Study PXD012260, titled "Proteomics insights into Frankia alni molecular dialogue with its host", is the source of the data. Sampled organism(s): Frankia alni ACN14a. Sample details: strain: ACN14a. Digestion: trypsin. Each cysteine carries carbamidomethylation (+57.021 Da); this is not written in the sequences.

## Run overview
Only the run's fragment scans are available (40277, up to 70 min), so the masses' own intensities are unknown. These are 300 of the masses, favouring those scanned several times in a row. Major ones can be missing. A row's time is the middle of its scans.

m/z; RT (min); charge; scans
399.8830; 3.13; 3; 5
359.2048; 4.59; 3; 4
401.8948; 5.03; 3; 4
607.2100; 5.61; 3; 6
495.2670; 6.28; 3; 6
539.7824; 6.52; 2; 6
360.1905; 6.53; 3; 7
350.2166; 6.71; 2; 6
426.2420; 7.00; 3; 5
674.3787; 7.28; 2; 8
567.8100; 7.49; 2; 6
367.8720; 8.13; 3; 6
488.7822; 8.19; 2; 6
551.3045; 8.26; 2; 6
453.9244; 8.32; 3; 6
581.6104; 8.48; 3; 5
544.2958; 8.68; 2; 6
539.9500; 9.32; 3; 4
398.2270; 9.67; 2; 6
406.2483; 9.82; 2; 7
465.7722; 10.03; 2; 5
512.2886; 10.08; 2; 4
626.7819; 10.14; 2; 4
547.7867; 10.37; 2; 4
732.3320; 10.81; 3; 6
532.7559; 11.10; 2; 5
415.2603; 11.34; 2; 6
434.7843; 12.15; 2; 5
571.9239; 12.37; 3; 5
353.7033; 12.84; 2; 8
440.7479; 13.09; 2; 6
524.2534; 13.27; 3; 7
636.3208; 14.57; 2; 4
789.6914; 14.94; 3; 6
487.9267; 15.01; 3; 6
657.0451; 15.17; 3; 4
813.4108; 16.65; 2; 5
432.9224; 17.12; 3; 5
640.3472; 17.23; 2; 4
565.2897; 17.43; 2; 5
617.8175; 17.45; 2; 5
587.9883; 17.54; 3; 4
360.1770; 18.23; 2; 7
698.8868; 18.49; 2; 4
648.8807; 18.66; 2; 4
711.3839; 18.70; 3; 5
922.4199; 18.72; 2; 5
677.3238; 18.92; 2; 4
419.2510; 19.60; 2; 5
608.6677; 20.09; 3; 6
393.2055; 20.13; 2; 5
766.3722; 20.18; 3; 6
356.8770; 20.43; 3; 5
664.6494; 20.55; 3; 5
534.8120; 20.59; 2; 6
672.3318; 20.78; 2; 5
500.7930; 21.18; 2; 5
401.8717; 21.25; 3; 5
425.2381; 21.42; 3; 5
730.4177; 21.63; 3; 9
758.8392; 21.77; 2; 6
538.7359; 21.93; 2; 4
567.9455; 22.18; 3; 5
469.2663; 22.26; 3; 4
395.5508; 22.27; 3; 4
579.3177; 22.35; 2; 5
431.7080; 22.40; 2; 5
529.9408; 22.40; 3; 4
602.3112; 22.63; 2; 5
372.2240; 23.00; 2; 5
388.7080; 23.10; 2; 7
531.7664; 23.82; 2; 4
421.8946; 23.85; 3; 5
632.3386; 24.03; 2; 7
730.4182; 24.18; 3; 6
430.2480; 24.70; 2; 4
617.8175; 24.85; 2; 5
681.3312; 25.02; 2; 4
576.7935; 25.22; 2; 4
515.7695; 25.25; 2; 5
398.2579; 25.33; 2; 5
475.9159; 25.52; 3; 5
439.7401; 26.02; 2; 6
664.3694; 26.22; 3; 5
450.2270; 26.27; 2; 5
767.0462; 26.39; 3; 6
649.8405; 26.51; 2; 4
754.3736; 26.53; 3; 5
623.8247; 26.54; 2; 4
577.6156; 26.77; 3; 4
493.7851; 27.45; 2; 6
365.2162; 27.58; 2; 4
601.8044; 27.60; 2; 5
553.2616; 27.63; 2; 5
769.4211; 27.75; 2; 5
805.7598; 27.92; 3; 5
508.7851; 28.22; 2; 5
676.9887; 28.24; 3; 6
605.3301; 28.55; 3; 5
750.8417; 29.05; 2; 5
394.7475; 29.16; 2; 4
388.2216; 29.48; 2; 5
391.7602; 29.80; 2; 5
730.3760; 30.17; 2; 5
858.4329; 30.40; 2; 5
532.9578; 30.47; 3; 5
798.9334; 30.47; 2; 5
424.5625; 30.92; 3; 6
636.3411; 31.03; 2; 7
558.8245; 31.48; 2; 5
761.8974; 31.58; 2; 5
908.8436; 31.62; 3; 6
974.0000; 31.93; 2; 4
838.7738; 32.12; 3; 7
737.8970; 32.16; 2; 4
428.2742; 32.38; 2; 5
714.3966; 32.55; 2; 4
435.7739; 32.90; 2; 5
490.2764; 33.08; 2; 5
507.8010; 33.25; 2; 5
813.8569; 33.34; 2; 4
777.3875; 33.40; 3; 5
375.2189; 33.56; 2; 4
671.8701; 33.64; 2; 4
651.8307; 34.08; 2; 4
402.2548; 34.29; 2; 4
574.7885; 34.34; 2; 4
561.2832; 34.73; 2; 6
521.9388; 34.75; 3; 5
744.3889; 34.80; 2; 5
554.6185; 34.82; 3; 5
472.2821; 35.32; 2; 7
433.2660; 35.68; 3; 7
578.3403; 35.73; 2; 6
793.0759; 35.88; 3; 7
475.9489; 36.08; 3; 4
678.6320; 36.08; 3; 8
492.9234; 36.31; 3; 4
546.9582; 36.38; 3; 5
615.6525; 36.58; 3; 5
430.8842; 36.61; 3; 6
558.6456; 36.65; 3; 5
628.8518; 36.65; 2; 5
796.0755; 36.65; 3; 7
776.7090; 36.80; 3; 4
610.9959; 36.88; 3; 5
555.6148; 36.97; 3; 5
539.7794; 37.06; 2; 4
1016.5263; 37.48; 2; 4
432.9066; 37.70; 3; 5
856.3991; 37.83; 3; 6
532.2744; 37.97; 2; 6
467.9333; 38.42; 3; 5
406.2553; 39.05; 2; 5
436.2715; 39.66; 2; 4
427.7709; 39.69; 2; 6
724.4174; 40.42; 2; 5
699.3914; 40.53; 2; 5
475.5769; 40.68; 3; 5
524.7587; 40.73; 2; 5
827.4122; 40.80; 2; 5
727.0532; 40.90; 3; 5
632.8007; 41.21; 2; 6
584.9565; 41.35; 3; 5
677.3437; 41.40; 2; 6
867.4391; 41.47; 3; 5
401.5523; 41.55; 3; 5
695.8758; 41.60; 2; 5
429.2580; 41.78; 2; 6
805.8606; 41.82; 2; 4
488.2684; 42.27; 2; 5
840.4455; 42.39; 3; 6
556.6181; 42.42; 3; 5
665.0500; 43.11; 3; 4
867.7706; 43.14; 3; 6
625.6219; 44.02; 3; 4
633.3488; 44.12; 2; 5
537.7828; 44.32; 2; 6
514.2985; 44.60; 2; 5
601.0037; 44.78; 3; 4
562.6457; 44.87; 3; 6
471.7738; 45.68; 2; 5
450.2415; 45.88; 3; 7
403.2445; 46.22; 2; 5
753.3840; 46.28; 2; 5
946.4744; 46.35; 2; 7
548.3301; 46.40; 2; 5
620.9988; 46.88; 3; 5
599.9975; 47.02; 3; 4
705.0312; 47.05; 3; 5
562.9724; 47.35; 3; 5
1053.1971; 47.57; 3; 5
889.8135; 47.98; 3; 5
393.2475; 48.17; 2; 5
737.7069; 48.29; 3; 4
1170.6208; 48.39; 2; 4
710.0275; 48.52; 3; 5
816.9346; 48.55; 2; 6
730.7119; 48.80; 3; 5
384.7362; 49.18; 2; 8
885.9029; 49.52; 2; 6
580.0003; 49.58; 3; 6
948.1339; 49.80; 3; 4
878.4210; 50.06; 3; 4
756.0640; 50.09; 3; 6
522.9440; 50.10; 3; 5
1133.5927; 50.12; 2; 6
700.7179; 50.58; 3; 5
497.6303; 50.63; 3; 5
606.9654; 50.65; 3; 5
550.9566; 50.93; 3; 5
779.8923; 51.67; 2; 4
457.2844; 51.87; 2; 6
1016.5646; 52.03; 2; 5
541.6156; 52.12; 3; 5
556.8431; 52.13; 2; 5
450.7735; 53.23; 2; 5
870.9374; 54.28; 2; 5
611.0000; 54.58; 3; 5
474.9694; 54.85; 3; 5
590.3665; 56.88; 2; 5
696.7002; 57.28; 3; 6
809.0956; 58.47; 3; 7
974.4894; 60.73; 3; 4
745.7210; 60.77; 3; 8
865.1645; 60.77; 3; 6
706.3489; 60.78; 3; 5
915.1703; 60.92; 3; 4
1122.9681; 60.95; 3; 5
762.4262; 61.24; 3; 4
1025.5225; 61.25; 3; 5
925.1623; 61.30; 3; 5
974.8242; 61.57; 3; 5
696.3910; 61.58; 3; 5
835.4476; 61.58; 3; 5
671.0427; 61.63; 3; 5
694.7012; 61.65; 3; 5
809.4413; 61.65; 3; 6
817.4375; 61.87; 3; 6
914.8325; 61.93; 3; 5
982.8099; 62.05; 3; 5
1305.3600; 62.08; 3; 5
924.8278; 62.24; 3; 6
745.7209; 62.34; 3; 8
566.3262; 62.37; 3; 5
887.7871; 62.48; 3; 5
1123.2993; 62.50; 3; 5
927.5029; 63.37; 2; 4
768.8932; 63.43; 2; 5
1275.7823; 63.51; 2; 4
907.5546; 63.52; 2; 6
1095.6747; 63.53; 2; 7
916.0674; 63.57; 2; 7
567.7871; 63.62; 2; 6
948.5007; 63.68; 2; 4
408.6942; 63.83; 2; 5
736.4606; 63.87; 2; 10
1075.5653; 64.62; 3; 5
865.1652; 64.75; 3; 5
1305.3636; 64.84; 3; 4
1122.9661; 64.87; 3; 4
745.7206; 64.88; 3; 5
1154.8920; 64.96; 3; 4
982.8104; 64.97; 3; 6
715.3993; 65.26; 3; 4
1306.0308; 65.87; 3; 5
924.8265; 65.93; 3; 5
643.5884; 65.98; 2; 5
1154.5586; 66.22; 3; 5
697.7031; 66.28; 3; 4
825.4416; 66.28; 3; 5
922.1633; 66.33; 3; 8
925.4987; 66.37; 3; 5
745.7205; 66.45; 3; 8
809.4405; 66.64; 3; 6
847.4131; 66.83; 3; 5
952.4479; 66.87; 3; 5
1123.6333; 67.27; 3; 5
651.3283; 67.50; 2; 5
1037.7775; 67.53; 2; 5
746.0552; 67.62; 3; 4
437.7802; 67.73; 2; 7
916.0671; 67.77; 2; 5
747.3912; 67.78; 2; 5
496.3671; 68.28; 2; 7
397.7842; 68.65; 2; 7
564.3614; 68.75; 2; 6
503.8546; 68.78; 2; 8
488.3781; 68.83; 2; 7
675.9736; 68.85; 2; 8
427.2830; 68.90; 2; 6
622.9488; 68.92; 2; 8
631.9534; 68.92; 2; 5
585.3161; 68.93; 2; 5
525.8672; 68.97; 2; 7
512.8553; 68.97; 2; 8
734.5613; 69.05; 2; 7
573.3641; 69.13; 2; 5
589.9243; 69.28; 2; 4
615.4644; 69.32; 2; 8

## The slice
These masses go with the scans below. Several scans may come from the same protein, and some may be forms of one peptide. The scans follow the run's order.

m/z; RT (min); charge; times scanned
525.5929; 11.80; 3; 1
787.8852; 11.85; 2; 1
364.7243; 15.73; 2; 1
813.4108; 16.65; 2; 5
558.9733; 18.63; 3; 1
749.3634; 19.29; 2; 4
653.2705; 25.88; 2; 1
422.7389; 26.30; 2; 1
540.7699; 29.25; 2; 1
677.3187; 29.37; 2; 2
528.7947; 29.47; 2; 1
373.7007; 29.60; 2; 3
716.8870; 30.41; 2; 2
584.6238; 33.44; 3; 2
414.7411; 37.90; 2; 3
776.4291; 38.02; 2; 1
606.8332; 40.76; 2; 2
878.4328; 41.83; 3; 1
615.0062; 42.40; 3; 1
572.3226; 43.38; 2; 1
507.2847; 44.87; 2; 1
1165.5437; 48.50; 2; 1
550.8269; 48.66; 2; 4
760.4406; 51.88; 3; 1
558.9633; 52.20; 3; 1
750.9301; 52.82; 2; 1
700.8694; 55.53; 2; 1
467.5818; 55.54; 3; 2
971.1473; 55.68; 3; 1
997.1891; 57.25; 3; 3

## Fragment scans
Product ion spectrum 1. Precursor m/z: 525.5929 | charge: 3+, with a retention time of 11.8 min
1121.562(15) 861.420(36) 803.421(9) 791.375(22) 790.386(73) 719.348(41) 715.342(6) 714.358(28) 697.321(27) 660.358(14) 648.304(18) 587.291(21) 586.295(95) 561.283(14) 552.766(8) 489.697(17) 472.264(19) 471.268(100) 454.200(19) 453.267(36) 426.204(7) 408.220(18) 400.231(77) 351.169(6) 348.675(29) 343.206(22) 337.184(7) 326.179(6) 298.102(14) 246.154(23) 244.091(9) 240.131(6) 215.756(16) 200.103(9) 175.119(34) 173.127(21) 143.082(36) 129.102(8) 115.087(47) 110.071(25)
Interpreted peaks: Imm-H = 110.071 | a2 = 115.087 | b2 = 143.082 | y1 = 175.119 | internal-AQ = 200.103 | internal-QD = 244.091 | y2 = 246.154 | y3-NH3 = 326.179 | y3 = 343.206 | y7-H2O^2+ = 348.675 | b8-H2O^2+ = 351.169 | y4 = 400.231 | b5 = 454.200 | y5 = 471.268 | b12^2+ = 552.766 | y12^2+ = 561.283 | y6 = 586.295 | b7 = 648.304 | y7-NH3 = 697.321 | y7 = 714.358 | b8 = 719.348 | b9 = 790.386 | b10 = 861.420 | y12 = 1121.562
Candidate sequences:
1. AASSHPPAAAQDAGPAR 99%
From: Pantothenate synthetase 4 (panC4, Q0RB94)

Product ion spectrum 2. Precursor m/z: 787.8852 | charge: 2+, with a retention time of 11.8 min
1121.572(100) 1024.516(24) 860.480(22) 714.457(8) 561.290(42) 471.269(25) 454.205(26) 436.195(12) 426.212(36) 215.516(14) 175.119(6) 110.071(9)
Same neutral mass as scan 1, at another charge and at about the same time. Shared peaks include scan 1's b5, y1, y5, y12 and y12^2+.
Interpreted peaks: Imm-H = 110.071 | y1 = 175.119 | a5 = 426.212 | b5-H2O = 436.195 | b5 = 454.205 | y5 = 471.269 | y12^2+ = 561.290 | y11 = 1024.516 | y12 = 1121.572
Candidate sequences:
1. AASSHPPAAAQDAGPAR 90%
From: Pantothenate synthetase 4 (panC4, Q0RB94)

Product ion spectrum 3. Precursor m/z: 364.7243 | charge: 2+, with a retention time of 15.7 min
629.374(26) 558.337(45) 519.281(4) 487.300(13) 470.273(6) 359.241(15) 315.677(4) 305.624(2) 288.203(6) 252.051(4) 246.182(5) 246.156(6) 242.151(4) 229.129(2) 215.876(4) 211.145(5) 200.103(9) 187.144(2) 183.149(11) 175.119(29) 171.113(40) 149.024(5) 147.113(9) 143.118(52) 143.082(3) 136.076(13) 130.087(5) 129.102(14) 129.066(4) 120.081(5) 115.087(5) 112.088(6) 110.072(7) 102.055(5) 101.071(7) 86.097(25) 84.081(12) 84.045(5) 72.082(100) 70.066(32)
Interpreted peaks: Imm-V = 72.082 | Imm-Q-NH3 = 84.045 | Imm-L/I = 86.097 | Imm-Q = 101.071 | Imm-R-NH3 = 112.088 | internal-AA-CO = 115.087 | internal-AA = 143.082 | a2 = 143.118 | b2 = 171.113 | y1 = 175.119 | internal-AQ = 200.103 | y2-NH3 = 229.129 | b3 = 242.151 | y2 = 246.156 | y3 = 359.241 | y4-NH3 = 470.273 | y4 = 487.300 | y5 = 558.337 | y6 = 629.374
Candidate sequences:
1. VAAQLAR 99%
From: Uncharacterized protein (FRAAL6704, Q0RB61)

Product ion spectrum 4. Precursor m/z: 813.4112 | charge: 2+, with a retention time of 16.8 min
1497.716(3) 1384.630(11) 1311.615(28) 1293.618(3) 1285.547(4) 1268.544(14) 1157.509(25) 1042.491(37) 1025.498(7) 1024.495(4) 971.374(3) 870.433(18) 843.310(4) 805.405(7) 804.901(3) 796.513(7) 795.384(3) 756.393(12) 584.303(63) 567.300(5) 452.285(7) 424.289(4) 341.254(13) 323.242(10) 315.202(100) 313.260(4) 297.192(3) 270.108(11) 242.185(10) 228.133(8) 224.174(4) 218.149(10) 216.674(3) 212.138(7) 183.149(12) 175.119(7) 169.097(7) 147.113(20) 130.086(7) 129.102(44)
Interpreted peaks: y1-H2O = 129.102 | y1-NH3 = 130.086 | y1 = 147.113 | internal-PA = 169.097 | y2 = 218.149 | b2-H2O = 224.174 | internal-VQ = 228.133 | b2 = 242.185 | internal-PGD = 270.108 | y3-H2O = 297.192 | a3 = 313.260 | y3 = 315.202 | b3-H2O = 323.242 | b3 = 341.254 | b4-NH3 = 452.285 | y6 = 584.303 | b7 = 756.393 | prec-NH3^2+ = 804.901 | y9 = 870.433 | b10-H2O = 1024.495 | b10-NH3 = 1025.498 | y11 = 1042.491 | y12 = 1157.509 | y13-NH3 = 1268.544 | b13-H2O = 1293.618 | b13 = 1311.615 | y14 = 1384.630 | y15 = 1497.716
Candidate sequences:
1. KLVQDGDGTQPGDPAK 99%
From: 3-ketoacyl-acyl carrier protein oxidoreductase (Partial match) (FRAAL3642, Q0RJM7)

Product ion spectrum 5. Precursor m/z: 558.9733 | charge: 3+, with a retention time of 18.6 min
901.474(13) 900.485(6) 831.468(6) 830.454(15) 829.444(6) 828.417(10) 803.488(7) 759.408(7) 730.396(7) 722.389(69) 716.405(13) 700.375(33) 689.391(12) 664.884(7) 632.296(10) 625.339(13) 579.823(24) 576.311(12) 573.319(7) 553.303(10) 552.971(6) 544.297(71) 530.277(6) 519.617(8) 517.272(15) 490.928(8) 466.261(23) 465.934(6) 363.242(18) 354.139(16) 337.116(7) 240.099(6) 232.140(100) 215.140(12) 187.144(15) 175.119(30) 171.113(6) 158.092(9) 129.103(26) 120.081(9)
Interpreted peaks: y1-NH3 = 158.092 | a2 = 171.113 | y1 = 175.119 | y2 = 232.140 | y5 = 517.272 | prec-H2O^3+ = 552.971 | prec-NH3^3+ = 553.303 | b11^2+ = 579.823 | y12^2+ = 625.339 | y6 = 632.296 | b13^2+ = 664.884 | b14^2+ = 722.389 | y14-NH3^2+ = 730.396 | y8 = 828.417 | b8-NH3 = 830.454
Candidate sequences:
1. TPARPRPAPVDVADGR 90%
From: Uncharacterized protein (FRAAL6704, Q0RB61)

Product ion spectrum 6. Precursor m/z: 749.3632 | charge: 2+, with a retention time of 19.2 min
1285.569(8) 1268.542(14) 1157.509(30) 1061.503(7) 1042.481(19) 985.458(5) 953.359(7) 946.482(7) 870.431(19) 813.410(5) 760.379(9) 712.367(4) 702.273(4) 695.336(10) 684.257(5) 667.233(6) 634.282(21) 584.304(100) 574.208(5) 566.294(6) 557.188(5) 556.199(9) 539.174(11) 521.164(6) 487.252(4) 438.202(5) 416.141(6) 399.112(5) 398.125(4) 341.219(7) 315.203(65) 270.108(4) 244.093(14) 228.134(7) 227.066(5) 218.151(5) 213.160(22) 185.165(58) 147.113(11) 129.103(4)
Relative to scan 4, the neutral mass is about 128.10 Da lighter. The peaks in common include that scan's y1, y2, y3, y6, y9, y11 and y12. Moved by the same mass: scan 4's b3 to 213.160 (b2 here).
Interpreted peaks: y1-H2O = 129.103 | y1 = 147.113 | a2 = 185.165 | b2 = 213.160 | y2 = 218.151 | internal-VQ = 228.134 | internal-QD = 244.093 | internal-PGD = 270.108 | y3 = 315.203 | b3 = 341.219 | internal-QDGD = 416.141 | internal-PGDPA = 438.202 | y5 = 487.252 | y6-H2O = 566.294 | y6 = 584.304 | y13-H2O^2+ = 634.282 | y7-NH3 = 695.336 | y7 = 712.367 | y8 = 813.410 | y9 = 870.431 | y10 = 985.458 | y11 = 1042.481 | y12 = 1157.509 | y13-NH3 = 1268.542 | y13 = 1285.569
Candidate sequences:
1. LVQDGDGTQPGDPAK 99%
From: 3-ketoacyl-acyl carrier protein oxidoreductase (Partial match) (FRAAL3642, Q0RJM7)

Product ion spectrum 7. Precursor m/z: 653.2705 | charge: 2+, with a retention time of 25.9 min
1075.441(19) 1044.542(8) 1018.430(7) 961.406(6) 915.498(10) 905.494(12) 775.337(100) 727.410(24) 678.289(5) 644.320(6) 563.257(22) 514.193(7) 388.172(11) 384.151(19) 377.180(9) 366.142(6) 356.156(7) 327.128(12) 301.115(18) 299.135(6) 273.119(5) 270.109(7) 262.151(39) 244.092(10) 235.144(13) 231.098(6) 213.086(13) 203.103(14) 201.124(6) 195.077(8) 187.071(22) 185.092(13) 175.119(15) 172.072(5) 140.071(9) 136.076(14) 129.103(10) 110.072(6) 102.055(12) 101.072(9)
Interpreted peaks: a1 = 102.055 | internal-GGG = 172.072 | y1 = 175.119 | internal-GE = 187.071 | a2 = 203.103 | b2-H2O = 213.086 | b2 = 231.098 | internal-GGE = 244.092 | y2 = 262.151 | b3-H2O = 270.109 | internal-TGGG = 273.119 | internal-GGGE = 301.115 | b4-H2O = 327.128 | y3 = 377.180 | b5-H2O = 384.151 | y6^2+ = 388.172 | internal-PDWD = 514.193 | y4 = 563.257 | y5 = 678.289 | y6 = 775.337 | y8 = 961.406 | y9 = 1018.430 | y10 = 1075.441
Candidate sequences:
1. ETGGGEPDWDSR 99%
From: Uncharacterized protein (FRAAL1382, Q0RQY2)

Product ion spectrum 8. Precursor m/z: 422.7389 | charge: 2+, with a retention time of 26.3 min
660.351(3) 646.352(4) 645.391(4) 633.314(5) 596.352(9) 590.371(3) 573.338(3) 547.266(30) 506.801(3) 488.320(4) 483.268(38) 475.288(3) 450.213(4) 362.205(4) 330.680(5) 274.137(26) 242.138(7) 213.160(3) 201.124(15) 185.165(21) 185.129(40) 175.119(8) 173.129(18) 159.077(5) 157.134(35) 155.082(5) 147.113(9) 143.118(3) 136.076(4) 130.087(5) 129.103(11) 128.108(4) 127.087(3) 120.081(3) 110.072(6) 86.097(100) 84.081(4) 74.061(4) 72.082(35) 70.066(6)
Interpreted peaks: Imm-P = 70.066 | Imm-L/I = 86.097 | a2 = 157.134 | y1 = 175.119 | b2 = 185.129 | y4-CH4SO^2+ = 242.138 | y4^2+ = 274.137 | y5^2+ = 330.680 | y3 = 450.213 | y4-CH4SO = 483.268 | y4 = 547.266 | y5-CH4SO = 596.352 | y5 = 660.351
Candidate sequences:
1. ALLPQM(ox)R 98%
From: 3-ketoacyl-acyl carrier protein oxidoreductase (Partial match) (FRAAL3642, Q0RJM7)

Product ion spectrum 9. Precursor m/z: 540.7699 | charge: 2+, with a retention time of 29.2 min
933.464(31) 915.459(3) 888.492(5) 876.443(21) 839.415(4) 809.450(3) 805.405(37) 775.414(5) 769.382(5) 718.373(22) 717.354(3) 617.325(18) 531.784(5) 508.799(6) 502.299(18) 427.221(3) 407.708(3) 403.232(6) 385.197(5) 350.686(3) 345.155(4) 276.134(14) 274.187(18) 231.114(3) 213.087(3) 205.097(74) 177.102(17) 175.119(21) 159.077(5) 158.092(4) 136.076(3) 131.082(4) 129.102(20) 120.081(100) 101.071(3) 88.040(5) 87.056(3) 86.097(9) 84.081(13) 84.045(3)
Interpreted peaks: Imm-E-H2O = 84.045 | Imm-D = 88.040 | Imm-F = 120.081 | internal-AS-CO = 131.082 | y1-NH3 = 158.092 | internal-AS = 159.077 | y1 = 175.119 | a2 = 177.102 | b2 = 205.097 | y2 = 274.187 | b3 = 276.134 | b4-H2O = 345.155 | y6-H2O^2+ = 350.686 | y3 = 403.232 | y4 = 502.299 | y5 = 617.325 | y6 = 718.373 | y7 = 805.405 | y8 = 876.443 | y9-H2O = 915.459 | y9 = 933.464
Candidate sequences:
1. FGASTDVEVR 99%
From: Uncharacterized protein (FRAAL1382, Q0RQY2)

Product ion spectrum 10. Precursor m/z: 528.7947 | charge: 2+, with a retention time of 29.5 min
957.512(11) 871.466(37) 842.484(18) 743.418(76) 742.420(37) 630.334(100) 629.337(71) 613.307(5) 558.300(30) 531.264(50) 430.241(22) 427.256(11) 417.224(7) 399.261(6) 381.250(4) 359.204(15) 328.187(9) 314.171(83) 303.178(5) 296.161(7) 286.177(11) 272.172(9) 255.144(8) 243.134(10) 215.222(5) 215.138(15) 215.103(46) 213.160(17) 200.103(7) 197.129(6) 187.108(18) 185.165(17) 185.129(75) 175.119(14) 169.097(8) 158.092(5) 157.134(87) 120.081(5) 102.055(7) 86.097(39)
Interpreted peaks: Imm-L/I = 86.097 | y1-NH3 = 158.092 | y1 = 175.119 | internal-VL-CO = 185.165 | a2 = 187.108 | internal-VL = 213.160 | b2 = 215.103 | a3 = 286.177 | b3-H2O = 296.161 | y3 = 303.178 | b3 = 314.171 | internal-DVL = 328.187 | a4 = 399.261 | y4 = 417.224 | b4 = 427.256 | y5 = 531.264 | y6-NH3 = 613.307 | y6 = 630.334 | y7 = 743.418 | y8 = 842.484 | y9 = 957.512
Candidate sequences:
1. VDVLVNNAGR 99%
From: 3-ketoacyl-acyl carrier protein oxidoreductase (Partial match) (FRAAL3642, Q0RJM7)

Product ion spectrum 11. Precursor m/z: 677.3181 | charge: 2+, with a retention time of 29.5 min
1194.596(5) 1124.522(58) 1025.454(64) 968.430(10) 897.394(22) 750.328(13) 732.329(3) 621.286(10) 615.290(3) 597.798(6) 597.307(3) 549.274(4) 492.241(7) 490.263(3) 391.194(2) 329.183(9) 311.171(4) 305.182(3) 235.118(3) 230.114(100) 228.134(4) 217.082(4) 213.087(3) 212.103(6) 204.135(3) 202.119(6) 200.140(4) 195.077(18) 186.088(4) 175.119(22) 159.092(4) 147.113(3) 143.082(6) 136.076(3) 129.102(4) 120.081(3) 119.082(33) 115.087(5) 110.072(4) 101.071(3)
Interpreted peaks: Imm-Q = 101.071 | Imm-F = 120.081 | y1 = 175.119 | internal-QV-CO = 200.140 | a2 = 202.119 | b2-H2O = 212.103 | b2-NH3 = 213.087 | internal-TD = 217.082 | internal-QV = 228.134 | b2 = 230.114 | b3-H2O = 311.171 | b3 = 329.183 | y3 = 391.194 | y4 = 492.241 | y5 = 621.286 | y6 = 750.328 | y7 = 897.394 | y8 = 968.430 | y9 = 1025.454 | y10 = 1124.522
Candidate sequences:
1. TQVGAFEETTDR 99%
From: 3-ketoacyl-acyl carrier protein oxidoreductase (Partial match) (FRAAL3642, Q0RJM7)

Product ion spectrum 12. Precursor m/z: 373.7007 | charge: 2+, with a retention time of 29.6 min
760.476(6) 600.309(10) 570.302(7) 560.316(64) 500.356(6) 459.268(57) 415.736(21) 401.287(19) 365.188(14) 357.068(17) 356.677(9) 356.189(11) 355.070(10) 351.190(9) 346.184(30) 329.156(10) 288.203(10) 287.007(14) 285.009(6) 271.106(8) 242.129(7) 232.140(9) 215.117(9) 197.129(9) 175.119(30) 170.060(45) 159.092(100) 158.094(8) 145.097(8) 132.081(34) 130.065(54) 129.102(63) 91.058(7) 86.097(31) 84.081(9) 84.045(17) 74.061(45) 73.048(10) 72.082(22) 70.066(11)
Interpreted peaks: Imm-V = 72.082 | y1-NH3 = 158.094 | y1 = 175.119 | y2-NH3 = 215.117 | y2 = 232.140 | prec-NH3^2+ = 365.188 | y5 = 459.268
Candidate sequences:
1. MGVVGAGR 90%
From: Esterase/lipase/thioesterase (FRAAL1962, Q0RPC1)

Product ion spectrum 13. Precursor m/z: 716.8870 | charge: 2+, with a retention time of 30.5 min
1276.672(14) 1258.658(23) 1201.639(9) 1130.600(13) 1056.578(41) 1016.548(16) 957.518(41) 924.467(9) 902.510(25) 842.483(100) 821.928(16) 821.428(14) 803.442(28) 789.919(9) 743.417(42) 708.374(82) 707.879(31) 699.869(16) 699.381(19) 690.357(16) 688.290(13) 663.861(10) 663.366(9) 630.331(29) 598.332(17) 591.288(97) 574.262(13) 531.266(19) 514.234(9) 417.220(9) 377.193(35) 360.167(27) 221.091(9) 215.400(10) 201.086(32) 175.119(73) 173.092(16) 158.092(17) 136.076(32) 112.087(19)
Against scan 10, the neutral mass is about 376.18 Da heavier. Recurring here: that scan's y1, y4, y5, y6, y7, y8 and y9. Shifted by that mass: scan 10's b2 to 591.288 (b5 here), b3 to 690.357 (b6 here), b4 to 803.442 (b7 here).
Interpreted peaks: Imm-R-NH3 = 112.087 | Imm-Y = 136.076 | y1-NH3 = 158.092 | y1 = 175.119 | b2 = 221.091 | b3-NH3 = 360.167 | b3 = 377.193 | y4 = 417.220 | y5-NH3 = 514.234 | y5 = 531.266 | b5-NH3 = 574.262 | b5 = 591.288 | y11-NH3^2+ = 598.332 | y6 = 630.331 | b6 = 690.357 | prec-H2O^2+ = 707.879 | prec-NH3^2+ = 708.374 | y7 = 743.417 | b7 = 803.442 | y8 = 842.483 | b8 = 902.510 | y9 = 957.518 | b9 = 1016.548 | y10 = 1056.578 | b10 = 1130.600 | b11 = 1201.639 | b12 = 1258.658
Candidate sequences:
1. YGRVDVLVNNAGR 99%
From: 3-ketoacyl-acyl carrier protein oxidoreductase (Partial match) (FRAAL3642, Q0RJM7)

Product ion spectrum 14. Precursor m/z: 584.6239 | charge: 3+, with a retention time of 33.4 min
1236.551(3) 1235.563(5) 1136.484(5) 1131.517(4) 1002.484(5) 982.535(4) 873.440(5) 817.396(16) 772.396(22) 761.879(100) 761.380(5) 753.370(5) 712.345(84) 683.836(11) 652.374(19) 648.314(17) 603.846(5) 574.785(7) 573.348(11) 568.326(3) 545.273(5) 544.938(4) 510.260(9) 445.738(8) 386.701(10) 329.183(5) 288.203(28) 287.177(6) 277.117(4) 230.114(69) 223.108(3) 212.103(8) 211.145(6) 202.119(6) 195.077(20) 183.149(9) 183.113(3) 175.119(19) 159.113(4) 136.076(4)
Compared with scan 11, this peptide measures about 398.23 Da heavier. Recurring here: scan 11's b2, b3 and y1.
Interpreted peaks: y1 = 175.119 | a2 = 202.119 | b2-H2O = 212.103 | b2 = 230.114 | internal-FE = 277.117 | y4^2+ = 287.177 | y2 = 288.203 | b3 = 329.183 | y6-NH3^2+ = 386.701 | y7^2+ = 445.738 | y8^2+ = 510.260 | y4 = 573.348 | y9^2+ = 574.785 | y10^2+ = 648.314 | y11^2+ = 683.836 | y12^2+ = 712.345 | y13-NH3^2+ = 753.370 | y13^2+ = 761.879 | y6-NH3 = 772.396 | y14-NH3^2+ = 817.396 | y7-NH3 = 873.440 | y8-NH3 = 1002.484
Candidate sequences:
1. TQVGAFEETTDRELR 99%
From: 3-ketoacyl-acyl carrier protein oxidoreductase (Partial match) (FRAAL3642, Q0RJM7)

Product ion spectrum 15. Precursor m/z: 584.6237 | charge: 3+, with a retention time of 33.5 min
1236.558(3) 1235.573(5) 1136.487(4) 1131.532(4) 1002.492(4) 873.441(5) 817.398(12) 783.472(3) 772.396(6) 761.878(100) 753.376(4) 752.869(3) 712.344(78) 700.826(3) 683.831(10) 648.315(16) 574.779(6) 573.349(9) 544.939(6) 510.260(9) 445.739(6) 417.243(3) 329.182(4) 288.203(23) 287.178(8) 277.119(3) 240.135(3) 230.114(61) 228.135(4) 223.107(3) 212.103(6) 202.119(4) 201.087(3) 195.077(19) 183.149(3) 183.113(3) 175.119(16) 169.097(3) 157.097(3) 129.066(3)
Same precursor as scan 14 and at about the same time. Shared peaks include scan 14's y4^2+, y7^2+, y8^2+, y9^2+, y10^2+, y11^2+, y12^2+ and y13^2+.
Interpreted peaks: internal-GA = 129.066 | internal-VG = 157.097 | y1 = 175.119 | a2 = 202.119 | b2-H2O = 212.103 | internal-QV = 228.135 | b2 = 230.114 | internal-FE = 277.119 | y4^2+ = 287.178 | y2 = 288.203 | b3 = 329.182 | y3 = 417.243 | y7^2+ = 445.739 | y8^2+ = 510.260 | y4 = 573.349 | y9^2+ = 574.779 | y10^2+ = 648.315 | y11^2+ = 683.831 | y12^2+ = 712.344 | y13-H2O^2+ = 752.869 | y13-H2O^2+ 13C = 753.376 | y13^2+ = 761.878 | y6-NH3 = 772.396 | y14-NH3^2+ = 817.398 | y7-NH3 = 873.441 | y8-NH3 = 1002.492 | y9-NH3 = 1131.532
Candidate sequences:
1. TQVGAFEETTDRELR 99%
From: 3-ketoacyl-acyl carrier protein oxidoreductase (Partial match) (FRAAL3642, Q0RJM7)

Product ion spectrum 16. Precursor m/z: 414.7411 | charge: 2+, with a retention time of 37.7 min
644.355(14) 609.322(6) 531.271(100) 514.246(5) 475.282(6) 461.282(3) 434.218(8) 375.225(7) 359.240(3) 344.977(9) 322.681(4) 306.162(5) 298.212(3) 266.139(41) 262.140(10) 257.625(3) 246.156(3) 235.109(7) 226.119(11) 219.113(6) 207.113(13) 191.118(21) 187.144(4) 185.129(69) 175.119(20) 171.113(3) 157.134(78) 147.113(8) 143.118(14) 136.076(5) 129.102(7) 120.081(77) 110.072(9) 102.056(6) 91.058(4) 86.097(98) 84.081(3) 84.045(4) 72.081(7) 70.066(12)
Compared with scan 8, the neutral mass is about 16.00 Da lighter. Shared peaks include that scan's b2 and y1. Moved by the same mass, divided by the ion's charge: scan 8's y3 to 434.218, y4 to 531.271, y4^2+ to 266.139, y5 to 644.355, y5^2+ to 322.681.
Interpreted peaks: Imm-P = 70.066 | Imm-Q-NH3 = 84.045 | Imm-L/I = 86.097 | a2 = 157.134 | y1 = 175.119 | b2 = 185.129 | internal-PQ = 226.119 | y4-NH3^2+ = 257.625 | y4^2+ = 266.139 | b3 = 298.212 | y2 = 306.162 | y5^2+ = 322.681 | y3 = 434.218 | y4-NH3 = 514.246 | y4 = 531.271 | y5 = 644.355
Candidate sequences:
1. ALLPQMR 99%
From: 3-ketoacyl-acyl carrier protein oxidoreductase (Partial match) (FRAAL3642, Q0RJM7)

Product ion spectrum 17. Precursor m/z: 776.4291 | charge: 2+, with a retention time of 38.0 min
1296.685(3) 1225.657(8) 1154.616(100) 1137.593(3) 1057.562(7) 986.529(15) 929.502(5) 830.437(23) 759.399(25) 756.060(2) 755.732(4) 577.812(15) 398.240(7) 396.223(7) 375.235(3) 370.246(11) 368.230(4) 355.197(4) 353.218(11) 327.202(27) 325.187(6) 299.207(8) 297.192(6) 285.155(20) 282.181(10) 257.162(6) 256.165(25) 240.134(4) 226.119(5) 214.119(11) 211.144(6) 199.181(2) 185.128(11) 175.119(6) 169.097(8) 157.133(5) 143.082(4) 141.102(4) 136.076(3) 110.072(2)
Interpreted peaks: internal-AP-CO = 141.102 | internal-AA = 143.082 | a2 = 157.133 | internal-AP = 169.097 | y1 = 175.119 | b2 = 185.128 | internal-AAA = 214.119 | internal-PAG = 226.119 | internal-AAP = 240.134 | b3 = 256.165 | a4 = 299.207 | internal-PAGV = 325.187 | b4 = 327.202 | a5 = 370.246 | y3 = 375.235 | internal-PAGVA = 396.223 | b5 = 398.240 | y12^2+ = 577.812 | y7 = 759.399 | y8 = 830.437 | y9 = 929.502 | y10 = 986.529 | y11 = 1057.562 | y12-NH3 = 1137.593 | y12 = 1154.616 | y13 = 1225.657 | y14 = 1296.685
Candidate sequences:
1. ALAAAPAGVAPTGESLR 99%
From: Uncharacterized protein (FRAAL6704, Q0RB61)

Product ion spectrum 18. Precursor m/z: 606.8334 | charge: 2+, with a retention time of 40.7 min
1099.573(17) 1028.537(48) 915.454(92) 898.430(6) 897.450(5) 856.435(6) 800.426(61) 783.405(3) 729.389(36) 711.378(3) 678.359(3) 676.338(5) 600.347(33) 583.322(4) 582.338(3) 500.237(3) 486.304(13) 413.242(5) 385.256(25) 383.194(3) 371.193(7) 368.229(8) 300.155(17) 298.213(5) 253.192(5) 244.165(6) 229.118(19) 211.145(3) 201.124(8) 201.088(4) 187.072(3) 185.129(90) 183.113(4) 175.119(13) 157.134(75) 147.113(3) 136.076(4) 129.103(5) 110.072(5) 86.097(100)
Interpreted peaks: Imm-L/I = 86.097 | a2 = 157.134 | y1 = 175.119 | b2 = 185.129 | internal-DA = 187.072 | internal-AE = 201.088 | internal-LD-CO = 201.124 | internal-PL = 211.145 | internal-LD = 229.118 | b3 = 298.213 | internal-ALD = 300.155 | y3-NH3 = 368.229 | internal-ALDA = 371.193 | y3 = 385.256 | b4 = 413.242 | y4 = 486.304 | y5-H2O = 582.338 | y5-NH3 = 583.322 | y5 = 600.347 | y6-H2O = 711.378 | y6 = 729.389 | y7-NH3 = 783.405 | y7 = 800.426 | y8-H2O = 897.450 | y8-NH3 = 898.430 | y8 = 915.454 | y9 = 1028.537 | y10 = 1099.573
Candidate sequences:
1. LALDAENTPLR 99%
From: 3-ketoacyl-acyl carrier protein oxidoreductase (Partial match) (FRAAL3642, Q0RJM7)

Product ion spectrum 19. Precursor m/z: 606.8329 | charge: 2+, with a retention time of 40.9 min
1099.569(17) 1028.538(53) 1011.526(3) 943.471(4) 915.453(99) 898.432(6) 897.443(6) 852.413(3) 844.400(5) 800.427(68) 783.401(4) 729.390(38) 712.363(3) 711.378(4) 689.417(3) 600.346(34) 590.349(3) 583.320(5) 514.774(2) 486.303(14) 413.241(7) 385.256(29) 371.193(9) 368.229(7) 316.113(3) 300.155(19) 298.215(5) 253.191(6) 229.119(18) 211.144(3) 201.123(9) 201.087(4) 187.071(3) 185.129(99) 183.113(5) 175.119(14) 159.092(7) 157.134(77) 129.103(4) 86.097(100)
Same precursor as scan 18 and at about the same time. The peaks in common include that scan's y3, y4, y5, y6, y7, y8, y9 and y10.
Interpreted peaks: Imm-L/I = 86.097 | a2 = 157.134 | y1 = 175.119 | b2 = 185.129 | internal-DA = 187.071 | internal-AE = 201.087 | internal-LD-CO = 201.123 | internal-PL = 211.144 | internal-LD = 229.119 | b3 = 298.215 | internal-ALD = 300.155 | internal-DAE = 316.113 | y3-NH3 = 368.229 | internal-ALDA = 371.193 | y3 = 385.256 | b4 = 413.241 | y4 = 486.303 | y9^2+ = 514.774 | y5-NH3 = 583.320 | y5 = 600.346 | y6-H2O = 711.378 | y6-NH3 = 712.363 | y6 = 729.390 | y7-NH3 = 783.401 | y7 = 800.427 | y8-H2O = 897.443 | y8-NH3 = 898.432 | y8 = 915.453 | y9 = 1028.538 | y10 = 1099.569
Candidate sequences:
1. LALDAENTPLR 99%
From: 3-ketoacyl-acyl carrier protein oxidoreductase (Partial match) (FRAAL3642, Q0RJM7)

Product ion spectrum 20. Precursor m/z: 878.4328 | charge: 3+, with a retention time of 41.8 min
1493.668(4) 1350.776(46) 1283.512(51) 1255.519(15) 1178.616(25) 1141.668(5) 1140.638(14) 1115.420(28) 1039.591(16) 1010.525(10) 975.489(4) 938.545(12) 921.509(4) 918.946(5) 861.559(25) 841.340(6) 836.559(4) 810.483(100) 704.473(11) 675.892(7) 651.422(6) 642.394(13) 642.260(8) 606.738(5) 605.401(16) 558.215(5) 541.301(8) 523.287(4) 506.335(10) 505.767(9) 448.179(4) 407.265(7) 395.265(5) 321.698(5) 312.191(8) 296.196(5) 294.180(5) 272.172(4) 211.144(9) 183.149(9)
Interpreted peaks: internal-PL-CO = 183.149 | internal-PL = 211.144 | internal-PLT-H2O = 294.180 | internal-PLT = 312.191 | y6^2+ = 321.698 | internal-PLTTQ = 541.301 | b9^2+ = 558.215 | b10^2+ = 606.738 | b11^2+ = 642.260 | y6 = 642.394 | y13^2+ = 675.892 | y8 = 810.483 | y9-NH3 = 921.509 | y9 = 938.545 | y10 = 1039.591 | b9 = 1115.420 | y11 = 1140.638 | a11 = 1255.519 | b11 = 1283.512 | y13 = 1350.776
Candidate sequences:
1. GYADRYDCNPAPLTTQPAPGIVTR 90%
From: Esterase/lipase/thioesterase (FRAAL1962, Q0RPC1)

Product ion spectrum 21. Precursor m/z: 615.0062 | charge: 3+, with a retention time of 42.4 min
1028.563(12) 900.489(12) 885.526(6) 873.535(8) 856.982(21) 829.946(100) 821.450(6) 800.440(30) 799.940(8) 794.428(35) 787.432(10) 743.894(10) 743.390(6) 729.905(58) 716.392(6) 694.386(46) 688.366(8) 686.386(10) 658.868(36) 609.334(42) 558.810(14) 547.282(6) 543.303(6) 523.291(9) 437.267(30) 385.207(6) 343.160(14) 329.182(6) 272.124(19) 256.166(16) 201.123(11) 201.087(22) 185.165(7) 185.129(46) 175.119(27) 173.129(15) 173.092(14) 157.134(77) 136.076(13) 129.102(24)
Interpreted peaks: a2 = 157.134 | internal-TA = 173.092 | internal-VT-CO = 173.129 | y1 = 175.119 | b2 = 185.129 | internal-AE = 201.087 | internal-VT = 201.123 | b3 = 256.166 | internal-AEA = 272.124 | internal-VTAG = 329.182 | internal-AEAA = 343.160 | b4 = 385.207 | y8^2+ = 437.267 | y10^2+ = 523.291 | y5-NH3 = 543.303 | y11^2+ = 558.810 | y12^2+ = 609.334 | y13^2+ = 658.868 | y14^2+ = 694.386 | y15^2+ = 729.905 | y16^2+ = 794.428 | y17^2+ = 829.946 | y8 = 873.535
Candidate sequences:
1. AIAEAAVTAGDTVIGTARR 99%
From: 3-ketoacyl-acyl carrier protein oxidoreductase (Partial match) (FRAAL3642, Q0RJM7)

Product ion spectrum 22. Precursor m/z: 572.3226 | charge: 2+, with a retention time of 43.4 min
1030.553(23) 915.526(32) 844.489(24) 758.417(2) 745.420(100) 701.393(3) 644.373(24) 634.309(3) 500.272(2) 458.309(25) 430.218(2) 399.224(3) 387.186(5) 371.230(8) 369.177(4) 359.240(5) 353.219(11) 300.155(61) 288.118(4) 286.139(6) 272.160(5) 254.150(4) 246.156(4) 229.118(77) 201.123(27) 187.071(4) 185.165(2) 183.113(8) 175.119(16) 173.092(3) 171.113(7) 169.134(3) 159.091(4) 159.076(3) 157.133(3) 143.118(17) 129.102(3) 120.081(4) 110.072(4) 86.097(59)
Interpreted peaks: Imm-L/I = 86.097 | internal-AV-CO = 143.118 | internal-DA-CO = 159.076 | internal-AV = 171.113 | internal-TA = 173.092 | y1 = 175.119 | internal-DA = 187.071 | a2 = 201.123 | b2 = 229.118 | y2 = 246.156 | a3 = 272.160 | internal-DAV = 286.139 | internal-TAD = 288.118 | b3 = 300.155 | y3 = 359.240 | a4 = 371.230 | internal-DAVT = 387.186 | b4 = 399.224 | y4 = 458.309 | b5 = 500.272 | y6 = 644.373 | y7 = 745.420 | y8 = 844.489 | y9 = 915.526 | y10 = 1030.553
Candidate sequences:
1. IDAVTADVLAR 99%
From: 3-ketoacyl-acyl carrier protein oxidoreductase (Partial match) (FRAAL3642, Q0RJM7)

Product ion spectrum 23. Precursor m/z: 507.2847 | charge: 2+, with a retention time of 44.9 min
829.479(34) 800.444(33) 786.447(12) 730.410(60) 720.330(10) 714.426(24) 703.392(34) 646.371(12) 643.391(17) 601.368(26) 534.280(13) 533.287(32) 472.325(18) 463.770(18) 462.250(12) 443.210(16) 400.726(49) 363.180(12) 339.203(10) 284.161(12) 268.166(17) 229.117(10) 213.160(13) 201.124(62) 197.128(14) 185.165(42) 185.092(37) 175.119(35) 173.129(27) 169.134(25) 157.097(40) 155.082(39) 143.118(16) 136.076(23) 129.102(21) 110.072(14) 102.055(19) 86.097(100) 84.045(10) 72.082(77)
Interpreted peaks: Imm-V = 72.082 | Imm-E-H2O = 84.045 | Imm-L/I = 86.097 | Imm-E = 102.055 | a2 = 157.097 | internal-PV-CO = 169.134 | y1 = 175.119 | b2 = 185.092 | internal-PV = 197.128 | internal-VE-CO = 201.124 | internal-VE = 229.117 | b3 = 284.161 | y8^2+ = 463.770 | y4 = 472.325 | y5 = 601.368 | y6 = 730.410 | y7 = 829.479
Candidate sequences:
1. SPVEELLAR 99%
From: Uncharacterized protein (FRAAL6704, Q0RB61)
Looks chimeric with: VLPGIAVGMR (2+, m/z 506.80): b2 = 213.160 | y3 = 363.180 | y4 = 462.250 | y5 = 533.287 | y6 = 646.371 | y7 = 703.392 | y8 = 800.444

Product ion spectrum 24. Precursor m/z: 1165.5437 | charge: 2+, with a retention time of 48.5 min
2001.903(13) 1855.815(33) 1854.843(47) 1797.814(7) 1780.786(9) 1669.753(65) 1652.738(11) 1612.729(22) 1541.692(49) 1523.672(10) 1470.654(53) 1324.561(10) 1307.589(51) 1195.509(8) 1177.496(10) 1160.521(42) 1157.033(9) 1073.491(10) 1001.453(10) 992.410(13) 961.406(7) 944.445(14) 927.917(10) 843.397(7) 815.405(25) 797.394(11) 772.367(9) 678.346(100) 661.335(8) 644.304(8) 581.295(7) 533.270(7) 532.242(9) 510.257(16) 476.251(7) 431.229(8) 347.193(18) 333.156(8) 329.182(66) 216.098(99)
Interpreted peaks: b2 = 216.098 | b3 = 329.182 | internal-FGQ = 333.156 | y3 = 347.193 | b4 = 476.251 | y4 = 510.257 | internal-PAYAE = 532.242 | b5 = 533.270 | y5 = 581.295 | b6-NH3 = 644.304 | b6 = 661.335 | y6 = 678.346 | b8-NH3 = 772.367 | y7-H2O = 797.394 | y7 = 815.405 | b9-NH3 = 843.397 | y17^2+ = 927.917 | y8 = 944.445 | y18^2+ = 1001.453 | y9 = 1073.491 | prec-NH3^2+ = 1157.033 | y10 = 1160.521 | y11 = 1307.589 | y12 = 1470.654 | y13-H2O = 1523.672 | y13 = 1541.692 | y14 = 1612.729 | b15 = 1652.738 | y15 = 1669.753 | y16-NH3 = 1780.786 | y16 = 1797.814 | y17 = 1854.843 | y18 = 2001.903
Candidate sequences:
1. TNLFGQGAAYFSEEHPAYAEK 99%
From: 3-ketoacyl-acyl carrier protein oxidoreductase (Partial match) (FRAAL3642, Q0RJM7)

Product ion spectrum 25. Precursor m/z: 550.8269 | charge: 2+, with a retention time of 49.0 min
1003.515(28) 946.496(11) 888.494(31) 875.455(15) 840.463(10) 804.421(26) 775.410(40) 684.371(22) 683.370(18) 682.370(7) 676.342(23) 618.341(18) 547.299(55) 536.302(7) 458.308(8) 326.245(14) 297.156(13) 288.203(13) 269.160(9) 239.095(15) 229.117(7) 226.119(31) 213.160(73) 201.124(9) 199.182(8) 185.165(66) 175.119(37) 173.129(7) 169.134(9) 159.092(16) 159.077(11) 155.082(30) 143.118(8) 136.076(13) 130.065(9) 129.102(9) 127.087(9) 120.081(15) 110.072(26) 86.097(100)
Interpreted peaks: Imm-L/I = 86.097 | Imm-F = 120.081 | internal-PG-CO = 127.087 | internal-PG = 155.082 | y1 = 175.119 | a2 = 185.165 | internal-VE-CO = 201.124 | b2 = 213.160 | internal-PGA = 226.119 | internal-VE = 229.117 | b3 = 326.245 | y5 = 547.299 | y6 = 676.342 | y7 = 775.410 | y8 = 888.494
Candidate sequences:
1. VLIVEPGAFR 99%
From: 3-ketoacyl-acyl carrier protein oxidoreductase (Partial match) (FRAAL3642, Q0RJM7)

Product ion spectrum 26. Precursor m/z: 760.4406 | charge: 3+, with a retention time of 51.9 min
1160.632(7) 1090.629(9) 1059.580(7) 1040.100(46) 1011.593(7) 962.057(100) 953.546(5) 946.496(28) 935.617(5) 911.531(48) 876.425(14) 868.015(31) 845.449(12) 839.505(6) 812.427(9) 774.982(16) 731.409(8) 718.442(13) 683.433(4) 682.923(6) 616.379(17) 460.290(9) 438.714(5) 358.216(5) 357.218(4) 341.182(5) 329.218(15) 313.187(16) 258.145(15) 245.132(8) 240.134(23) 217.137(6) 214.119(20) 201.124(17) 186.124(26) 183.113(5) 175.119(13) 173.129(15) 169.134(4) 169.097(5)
Interpreted peaks: internal-PA = 169.097 | a2 = 173.129 | y1 = 175.119 | b2-H2O = 183.113 | b2 = 201.124 | b3-H2O = 240.134 | b3 = 258.145 | a4 = 329.218 | b4 = 357.218 | y13^2+ = 682.923 | y14^2+ = 718.442 | y15^2+ = 774.982 | y16^2+ = 839.505 | y17^2+ = 868.015 | y18^2+ = 911.531 | y19-NH3^2+ = 953.546 | y19^2+ = 962.057 | y20^2+ = 1011.593 | y21^2+ = 1040.100 | y22^2+ = 1090.629
Candidate sequences:
1. VTGVTSGEIASSVRPLPAGLVIR 99%
From: Uncharacterized protein (FRAAL1382, Q0RQY2)
Looks chimeric with: NVVIDQSYGAATITNDGVTIAR (3+, m/z 760.06): b2 = 214.119 | b3 = 313.187 | y4 = 460.290 | y6 = 616.379 | y7 = 731.409 | y8 = 845.449 | y9 = 946.496 | y10 = 1059.580 | y11 = 1160.632

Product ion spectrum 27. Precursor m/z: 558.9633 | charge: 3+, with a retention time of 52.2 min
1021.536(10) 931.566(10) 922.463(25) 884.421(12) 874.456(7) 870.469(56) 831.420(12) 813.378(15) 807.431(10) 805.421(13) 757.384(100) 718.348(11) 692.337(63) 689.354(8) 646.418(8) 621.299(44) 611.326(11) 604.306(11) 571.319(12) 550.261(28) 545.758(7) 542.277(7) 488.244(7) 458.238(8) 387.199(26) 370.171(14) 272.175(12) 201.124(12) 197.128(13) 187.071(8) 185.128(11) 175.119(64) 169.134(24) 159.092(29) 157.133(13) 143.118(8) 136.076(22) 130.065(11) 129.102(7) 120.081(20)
Interpreted peaks: Imm-Y = 136.076 | internal-AL-CO = 157.133 | y1 = 175.119 | internal-AL = 185.128 | internal-AD = 187.071 | b3-NH3 = 370.171 | b3 = 387.199 | b4 = 458.238 | y4 = 550.261 | b5 = 571.319 | y5 = 621.299 | y6 = 692.337 | b7 = 757.384 | y7 = 805.421 | b8 = 870.469
Candidate sequences:
1. RTEALADLLAAYPDR 99%
From: 3-ketoacyl-acyl carrier protein oxidoreductase (Partial match) (FRAAL3642, Q0RJM7)

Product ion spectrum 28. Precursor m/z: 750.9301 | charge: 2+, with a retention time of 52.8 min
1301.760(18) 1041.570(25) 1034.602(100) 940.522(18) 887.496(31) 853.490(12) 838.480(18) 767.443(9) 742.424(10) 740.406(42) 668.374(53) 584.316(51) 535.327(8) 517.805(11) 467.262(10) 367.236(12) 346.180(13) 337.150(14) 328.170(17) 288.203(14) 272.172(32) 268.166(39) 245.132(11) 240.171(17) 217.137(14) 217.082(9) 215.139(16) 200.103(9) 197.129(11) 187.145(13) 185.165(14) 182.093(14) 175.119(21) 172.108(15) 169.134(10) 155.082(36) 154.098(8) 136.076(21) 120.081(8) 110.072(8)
Interpreted peaks: internal-PG = 155.082 | internal-PV-CO = 169.134 | a2 = 172.108 | y1 = 175.119 | b2-H2O = 182.093 | internal-PV = 197.129 | b2 = 200.103 | internal-PGL = 268.166 | y2 = 272.172 | b4-NH3 = 337.150 | internal-GLPV = 367.236 | b5 = 467.262 | y10^2+ = 517.805 | internal-PGLPVA = 535.327 | y6 = 668.374 | prec-NH3^2+ = 742.424 | y7 = 767.443 | y8 = 838.480 | y10 = 1034.602 | y13 = 1301.760
Candidate sequences:
1. QAPGLPVAVPGIEPR 99%
From: Uncharacterized protein (FRAAL1382, Q0RQY2)

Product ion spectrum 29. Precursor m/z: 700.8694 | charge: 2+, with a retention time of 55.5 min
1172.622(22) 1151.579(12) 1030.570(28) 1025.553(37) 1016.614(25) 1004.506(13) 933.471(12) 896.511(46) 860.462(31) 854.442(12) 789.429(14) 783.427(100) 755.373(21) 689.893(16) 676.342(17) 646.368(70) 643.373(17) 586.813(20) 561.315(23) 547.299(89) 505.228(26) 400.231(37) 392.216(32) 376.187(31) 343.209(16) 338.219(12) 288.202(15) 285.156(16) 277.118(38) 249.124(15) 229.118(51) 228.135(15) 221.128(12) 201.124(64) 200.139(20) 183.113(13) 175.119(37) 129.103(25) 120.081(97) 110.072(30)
Interpreted peaks: Imm-H = 110.072 | Imm-F = 120.081 | y1 = 175.119 | a2 = 201.124 | b2 = 229.118 | internal-FE-CO = 249.124 | internal-FE = 277.118 | y3 = 343.209 | b3 = 376.187 | y7^2+ = 392.216 | y4 = 400.231 | b4 = 505.228 | y5 = 547.299 | y10^2+ = 586.813 | y6 = 646.368 | b6 = 755.373 | y7 = 783.427 | b7 = 854.442 | y8 = 896.511 | y9 = 1025.553 | y10 = 1172.622
Candidate sequences:
1. DLFELHVFGPAR 99%
From: 3-ketoacyl-acyl carrier protein oxidoreductase (Partial match) (FRAAL3642, Q0RJM7)

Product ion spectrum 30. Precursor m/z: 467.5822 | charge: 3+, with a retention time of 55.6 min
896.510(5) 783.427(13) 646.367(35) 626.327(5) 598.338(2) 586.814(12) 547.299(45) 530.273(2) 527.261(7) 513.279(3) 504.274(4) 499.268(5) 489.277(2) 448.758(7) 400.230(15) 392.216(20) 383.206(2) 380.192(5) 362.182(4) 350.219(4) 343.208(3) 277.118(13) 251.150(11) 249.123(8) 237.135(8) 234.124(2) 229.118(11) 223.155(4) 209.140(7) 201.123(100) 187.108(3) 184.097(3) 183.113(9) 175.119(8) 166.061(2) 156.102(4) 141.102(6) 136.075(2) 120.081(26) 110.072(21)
Same neutral mass as scan 29, in a different charge state and at about the same time. Recurring here: that scan's y3, y4, y5, y6, y7, y7^2+, y8 and y10^2+.
Interpreted peaks: Imm-H = 110.072 | Imm-F = 120.081 | y1 = 175.119 | a2 = 201.123 | internal-HV-CO = 209.140 | internal-LH-CO = 223.155 | b2 = 229.118 | internal-HV = 237.135 | internal-FE-CO = 249.123 | internal-LH = 251.150 | internal-FE = 277.118 | y3 = 343.208 | internal-LHV = 350.219 | internal-ELH-H2O = 362.182 | internal-ELH = 380.192 | y4-NH3 = 383.206 | y7^2+ = 392.216 | y4 = 400.230 | y8^2+ = 448.758 | y9-H2O^2+ = 504.274 | y9^2+ = 513.279 | internal-FELH = 527.261 | y5-NH3 = 530.273 | y5 = 547.299 | y10^2+ = 586.814 | y6 = 646.367 | y7 = 783.427 | y8 = 896.510
Candidate sequences:
1. DLFELHVFGPAR 99%
From: 3-ketoacyl-acyl carrier protein oxidoreductase (Partial match) (FRAAL3642, Q0RJM7)

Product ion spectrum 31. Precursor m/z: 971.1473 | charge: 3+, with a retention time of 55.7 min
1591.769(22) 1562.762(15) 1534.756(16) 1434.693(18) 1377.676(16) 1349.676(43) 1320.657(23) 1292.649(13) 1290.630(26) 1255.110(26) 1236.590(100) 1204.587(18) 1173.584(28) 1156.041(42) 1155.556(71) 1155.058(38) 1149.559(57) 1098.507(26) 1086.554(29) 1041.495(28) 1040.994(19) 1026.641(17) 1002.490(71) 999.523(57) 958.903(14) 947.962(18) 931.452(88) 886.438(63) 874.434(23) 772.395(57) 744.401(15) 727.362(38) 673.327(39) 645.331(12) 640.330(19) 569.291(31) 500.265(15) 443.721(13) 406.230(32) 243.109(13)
Interpreted peaks: internal-GGQ = 243.109 | y4 = 406.230 | b9^2+ = 443.721 | b10^2+ = 500.265 | y5 = 569.291 | y6 = 640.330 | a7 = 645.331 | b7 = 673.327 | y7 = 727.362 | a8 = 744.401 | b8 = 772.395 | y8 = 874.434 | b9 = 886.438 | y9 = 931.452 | b10 = 999.523 | y10 = 1002.490 | b11 = 1086.554 | y11 = 1149.559 | b12 = 1173.584 | y24-NH3^2+ = 1204.587 | y12 = 1236.590 | b13 = 1320.657 | y13 = 1349.676 | b14 = 1377.676 | b15 = 1434.693 | y15 = 1534.756 | b16 = 1562.762 | y16 = 1591.769
Candidate sequences:
1. ERGSGSVVNISSFGGQLSFAGFSAYSATK 99%
From: 3-ketoacyl-acyl carrier protein oxidoreductase (Partial match) (FRAAL3642, Q0RJM7)

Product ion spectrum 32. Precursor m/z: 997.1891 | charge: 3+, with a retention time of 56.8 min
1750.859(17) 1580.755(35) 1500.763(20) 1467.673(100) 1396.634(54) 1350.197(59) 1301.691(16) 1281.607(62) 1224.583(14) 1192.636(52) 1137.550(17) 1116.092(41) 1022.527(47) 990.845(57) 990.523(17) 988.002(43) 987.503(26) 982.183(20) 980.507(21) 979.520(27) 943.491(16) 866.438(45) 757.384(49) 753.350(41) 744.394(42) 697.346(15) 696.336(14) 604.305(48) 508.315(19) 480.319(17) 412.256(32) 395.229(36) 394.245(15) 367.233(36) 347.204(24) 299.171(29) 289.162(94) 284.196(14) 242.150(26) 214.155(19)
Interpreted peaks: y3 = 289.162 | y6 = 604.305 | y14^2+ = 744.394 | b7 = 757.384 | prec-H2O^3+ = 990.523 | prec-NH3^3+ = 990.845 | y21^2+ = 1116.092 | b22^2+ = 1192.636 | b25^2+ = 1350.197 | b14 = 1500.763
Candidate sequences:
1. RTEALADLLAAYPDRVEAISLDVTDGGR with an M+2 precursor 60%
From: 3-ketoacyl-acyl carrier protein oxidoreductase (Partial match) (FRAAL3642, Q0RJM7), if the peptide is right

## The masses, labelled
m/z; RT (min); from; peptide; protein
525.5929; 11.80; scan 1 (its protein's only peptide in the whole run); AASSHPPAAAQDAGPAR; panC4 (rests on one peptide)
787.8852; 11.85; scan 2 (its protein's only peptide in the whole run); AASSHPPAAAQDAGPAR; panC4 (rests on one peptide)
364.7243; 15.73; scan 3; VAAQLAR; Uncharacterized protein (Q0RB61)
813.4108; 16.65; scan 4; KLVQDGDGTQPGDPAK; 3-ketoacyl-acyl carrier protein oxidoreductase (Partial match) (Q0RJM7)
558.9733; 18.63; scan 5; TPARPRPAPVDVADGR; Uncharacterized protein (Q0RB61)
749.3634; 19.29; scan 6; LVQDGDGTQPGDPAK; 3-ketoacyl-acyl carrier protein oxidoreductase (Partial match) (Q0RJM7)
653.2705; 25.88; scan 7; ETGGGEPDWDSR; Uncharacterized protein (Q0RQY2)
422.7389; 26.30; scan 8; ALLPQM(ox)R; 3-ketoacyl-acyl carrier protein oxidoreductase (Partial match) (Q0RJM7)
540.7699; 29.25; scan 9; FGASTDVEVR; Uncharacterized protein (Q0RQY2)
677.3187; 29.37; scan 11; TQVGAFEETTDR; 3-ketoacyl-acyl carrier protein oxidoreductase (Partial match) (Q0RJM7)
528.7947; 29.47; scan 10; VDVLVNNAGR; 3-ketoacyl-acyl carrier protein oxidoreductase (Partial match) (Q0RJM7)
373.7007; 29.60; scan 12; MGVVGAGR; Esterase/lipase/thioesterase (Q0RPC1)
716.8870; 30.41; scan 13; YGRVDVLVNNAGR; 3-ketoacyl-acyl carrier protein oxidoreductase (Partial match) (Q0RJM7)
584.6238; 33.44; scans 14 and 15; TQVGAFEETTDRELR; 3-ketoacyl-acyl carrier protein oxidoreductase (Partial match) (Q0RJM7)
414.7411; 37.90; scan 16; ALLPQMR; 3-ketoacyl-acyl carrier protein oxidoreductase (Partial match) (Q0RJM7)
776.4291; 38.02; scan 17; ALAAAPAGVAPTGESLR; Uncharacterized protein (Q0RB61)
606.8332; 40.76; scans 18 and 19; LALDAENTPLR; 3-ketoacyl-acyl carrier protein oxidoreductase (Partial match) (Q0RJM7)
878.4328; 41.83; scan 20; GYADRYDCNPAPLTTQPAPGIVTR; Esterase/lipase/thioesterase (Q0RPC1)
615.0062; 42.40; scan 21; AIAEAAVTAGDTVIGTARR; 3-ketoacyl-acyl carrier protein oxidoreductase (Partial match) (Q0RJM7)
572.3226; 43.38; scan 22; IDAVTADVLAR; 3-ketoacyl-acyl carrier protein oxidoreductase (Partial match) (Q0RJM7)
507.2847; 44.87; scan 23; SPVEELLAR; Uncharacterized protein (Q0RB61)
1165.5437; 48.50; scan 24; TNLFGQGAAYFSEEHPAYAEK; 3-ketoacyl-acyl carrier protein oxidoreductase (Partial match) (Q0RJM7)
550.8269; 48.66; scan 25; VLIVEPGAFR; 3-ketoacyl-acyl carrier protein oxidoreductase (Partial match) (Q0RJM7)
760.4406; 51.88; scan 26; VTGVTSGEIASSVRPLPAGLVIR; Uncharacterized protein (Q0RQY2)
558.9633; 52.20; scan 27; RTEALADLLAAYPDR; 3-ketoacyl-acyl carrier protein oxidoreductase (Partial match) (Q0RJM7)
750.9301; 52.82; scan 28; QAPGLPVAVPGIEPR; Uncharacterized protein (Q0RQY2)
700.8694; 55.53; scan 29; DLFELHVFGPAR; 3-ketoacyl-acyl carrier protein oxidoreductase (Partial match) (Q0RJM7)
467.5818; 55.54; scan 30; DLFELHVFGPAR; 3-ketoacyl-acyl carrier protein oxidoreductase (Partial match) (Q0RJM7)
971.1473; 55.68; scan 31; ERGSGSVVNISSFGGQLSFAGFSAYSATK; 3-ketoacyl-acyl carrier protein oxidoreductase (Partial match) (Q0RJM7)
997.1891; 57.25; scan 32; RTEALADLLAAYPDRVEAISLDVTDGGR with an M+2 precursor (uncertain); 3-ketoacyl-acyl carrier protein oxidoreductase (Partial match) (Q0RJM7), if the peptide is right

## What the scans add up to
- Scans 3, 5, 17 and 23: 4 peptides of Uncharacterized protein (FRAAL6704, Q0RB61). These scans cover residues 236-244, 435-451, 560-566 and 707-722 of its 853 residues.
- Scans 4, 6, 8, 10, 11, 13, 14, 15, 16, 18, 19, 21, 22, 24, 25, 27, 29, 30 and 31: 15 peptides of 3-ketoacyl-acyl carrier protein oxidoreductase (Partial match) (FRAAL3642, Q0RJM7). These scans cover residues 143-175, 189-239, 243-278, 299-329, 335-350 and 357-367 of its 404 residues. Scan 32 may belong here too.
- Scans 7, 9, 26 and 28: 4 peptides of Uncharacterized protein (FRAAL1382, Q0RQY2). These scans cover residues 45-54, 184-198, 245-267 and 306-317 of its 332 residues.
- Scans 12 and 20: 2 peptides of Esterase/lipase/thioesterase (FRAAL1962, Q0RPC1). These scans cover residues 105-112 and 239-262 of its 323 residues.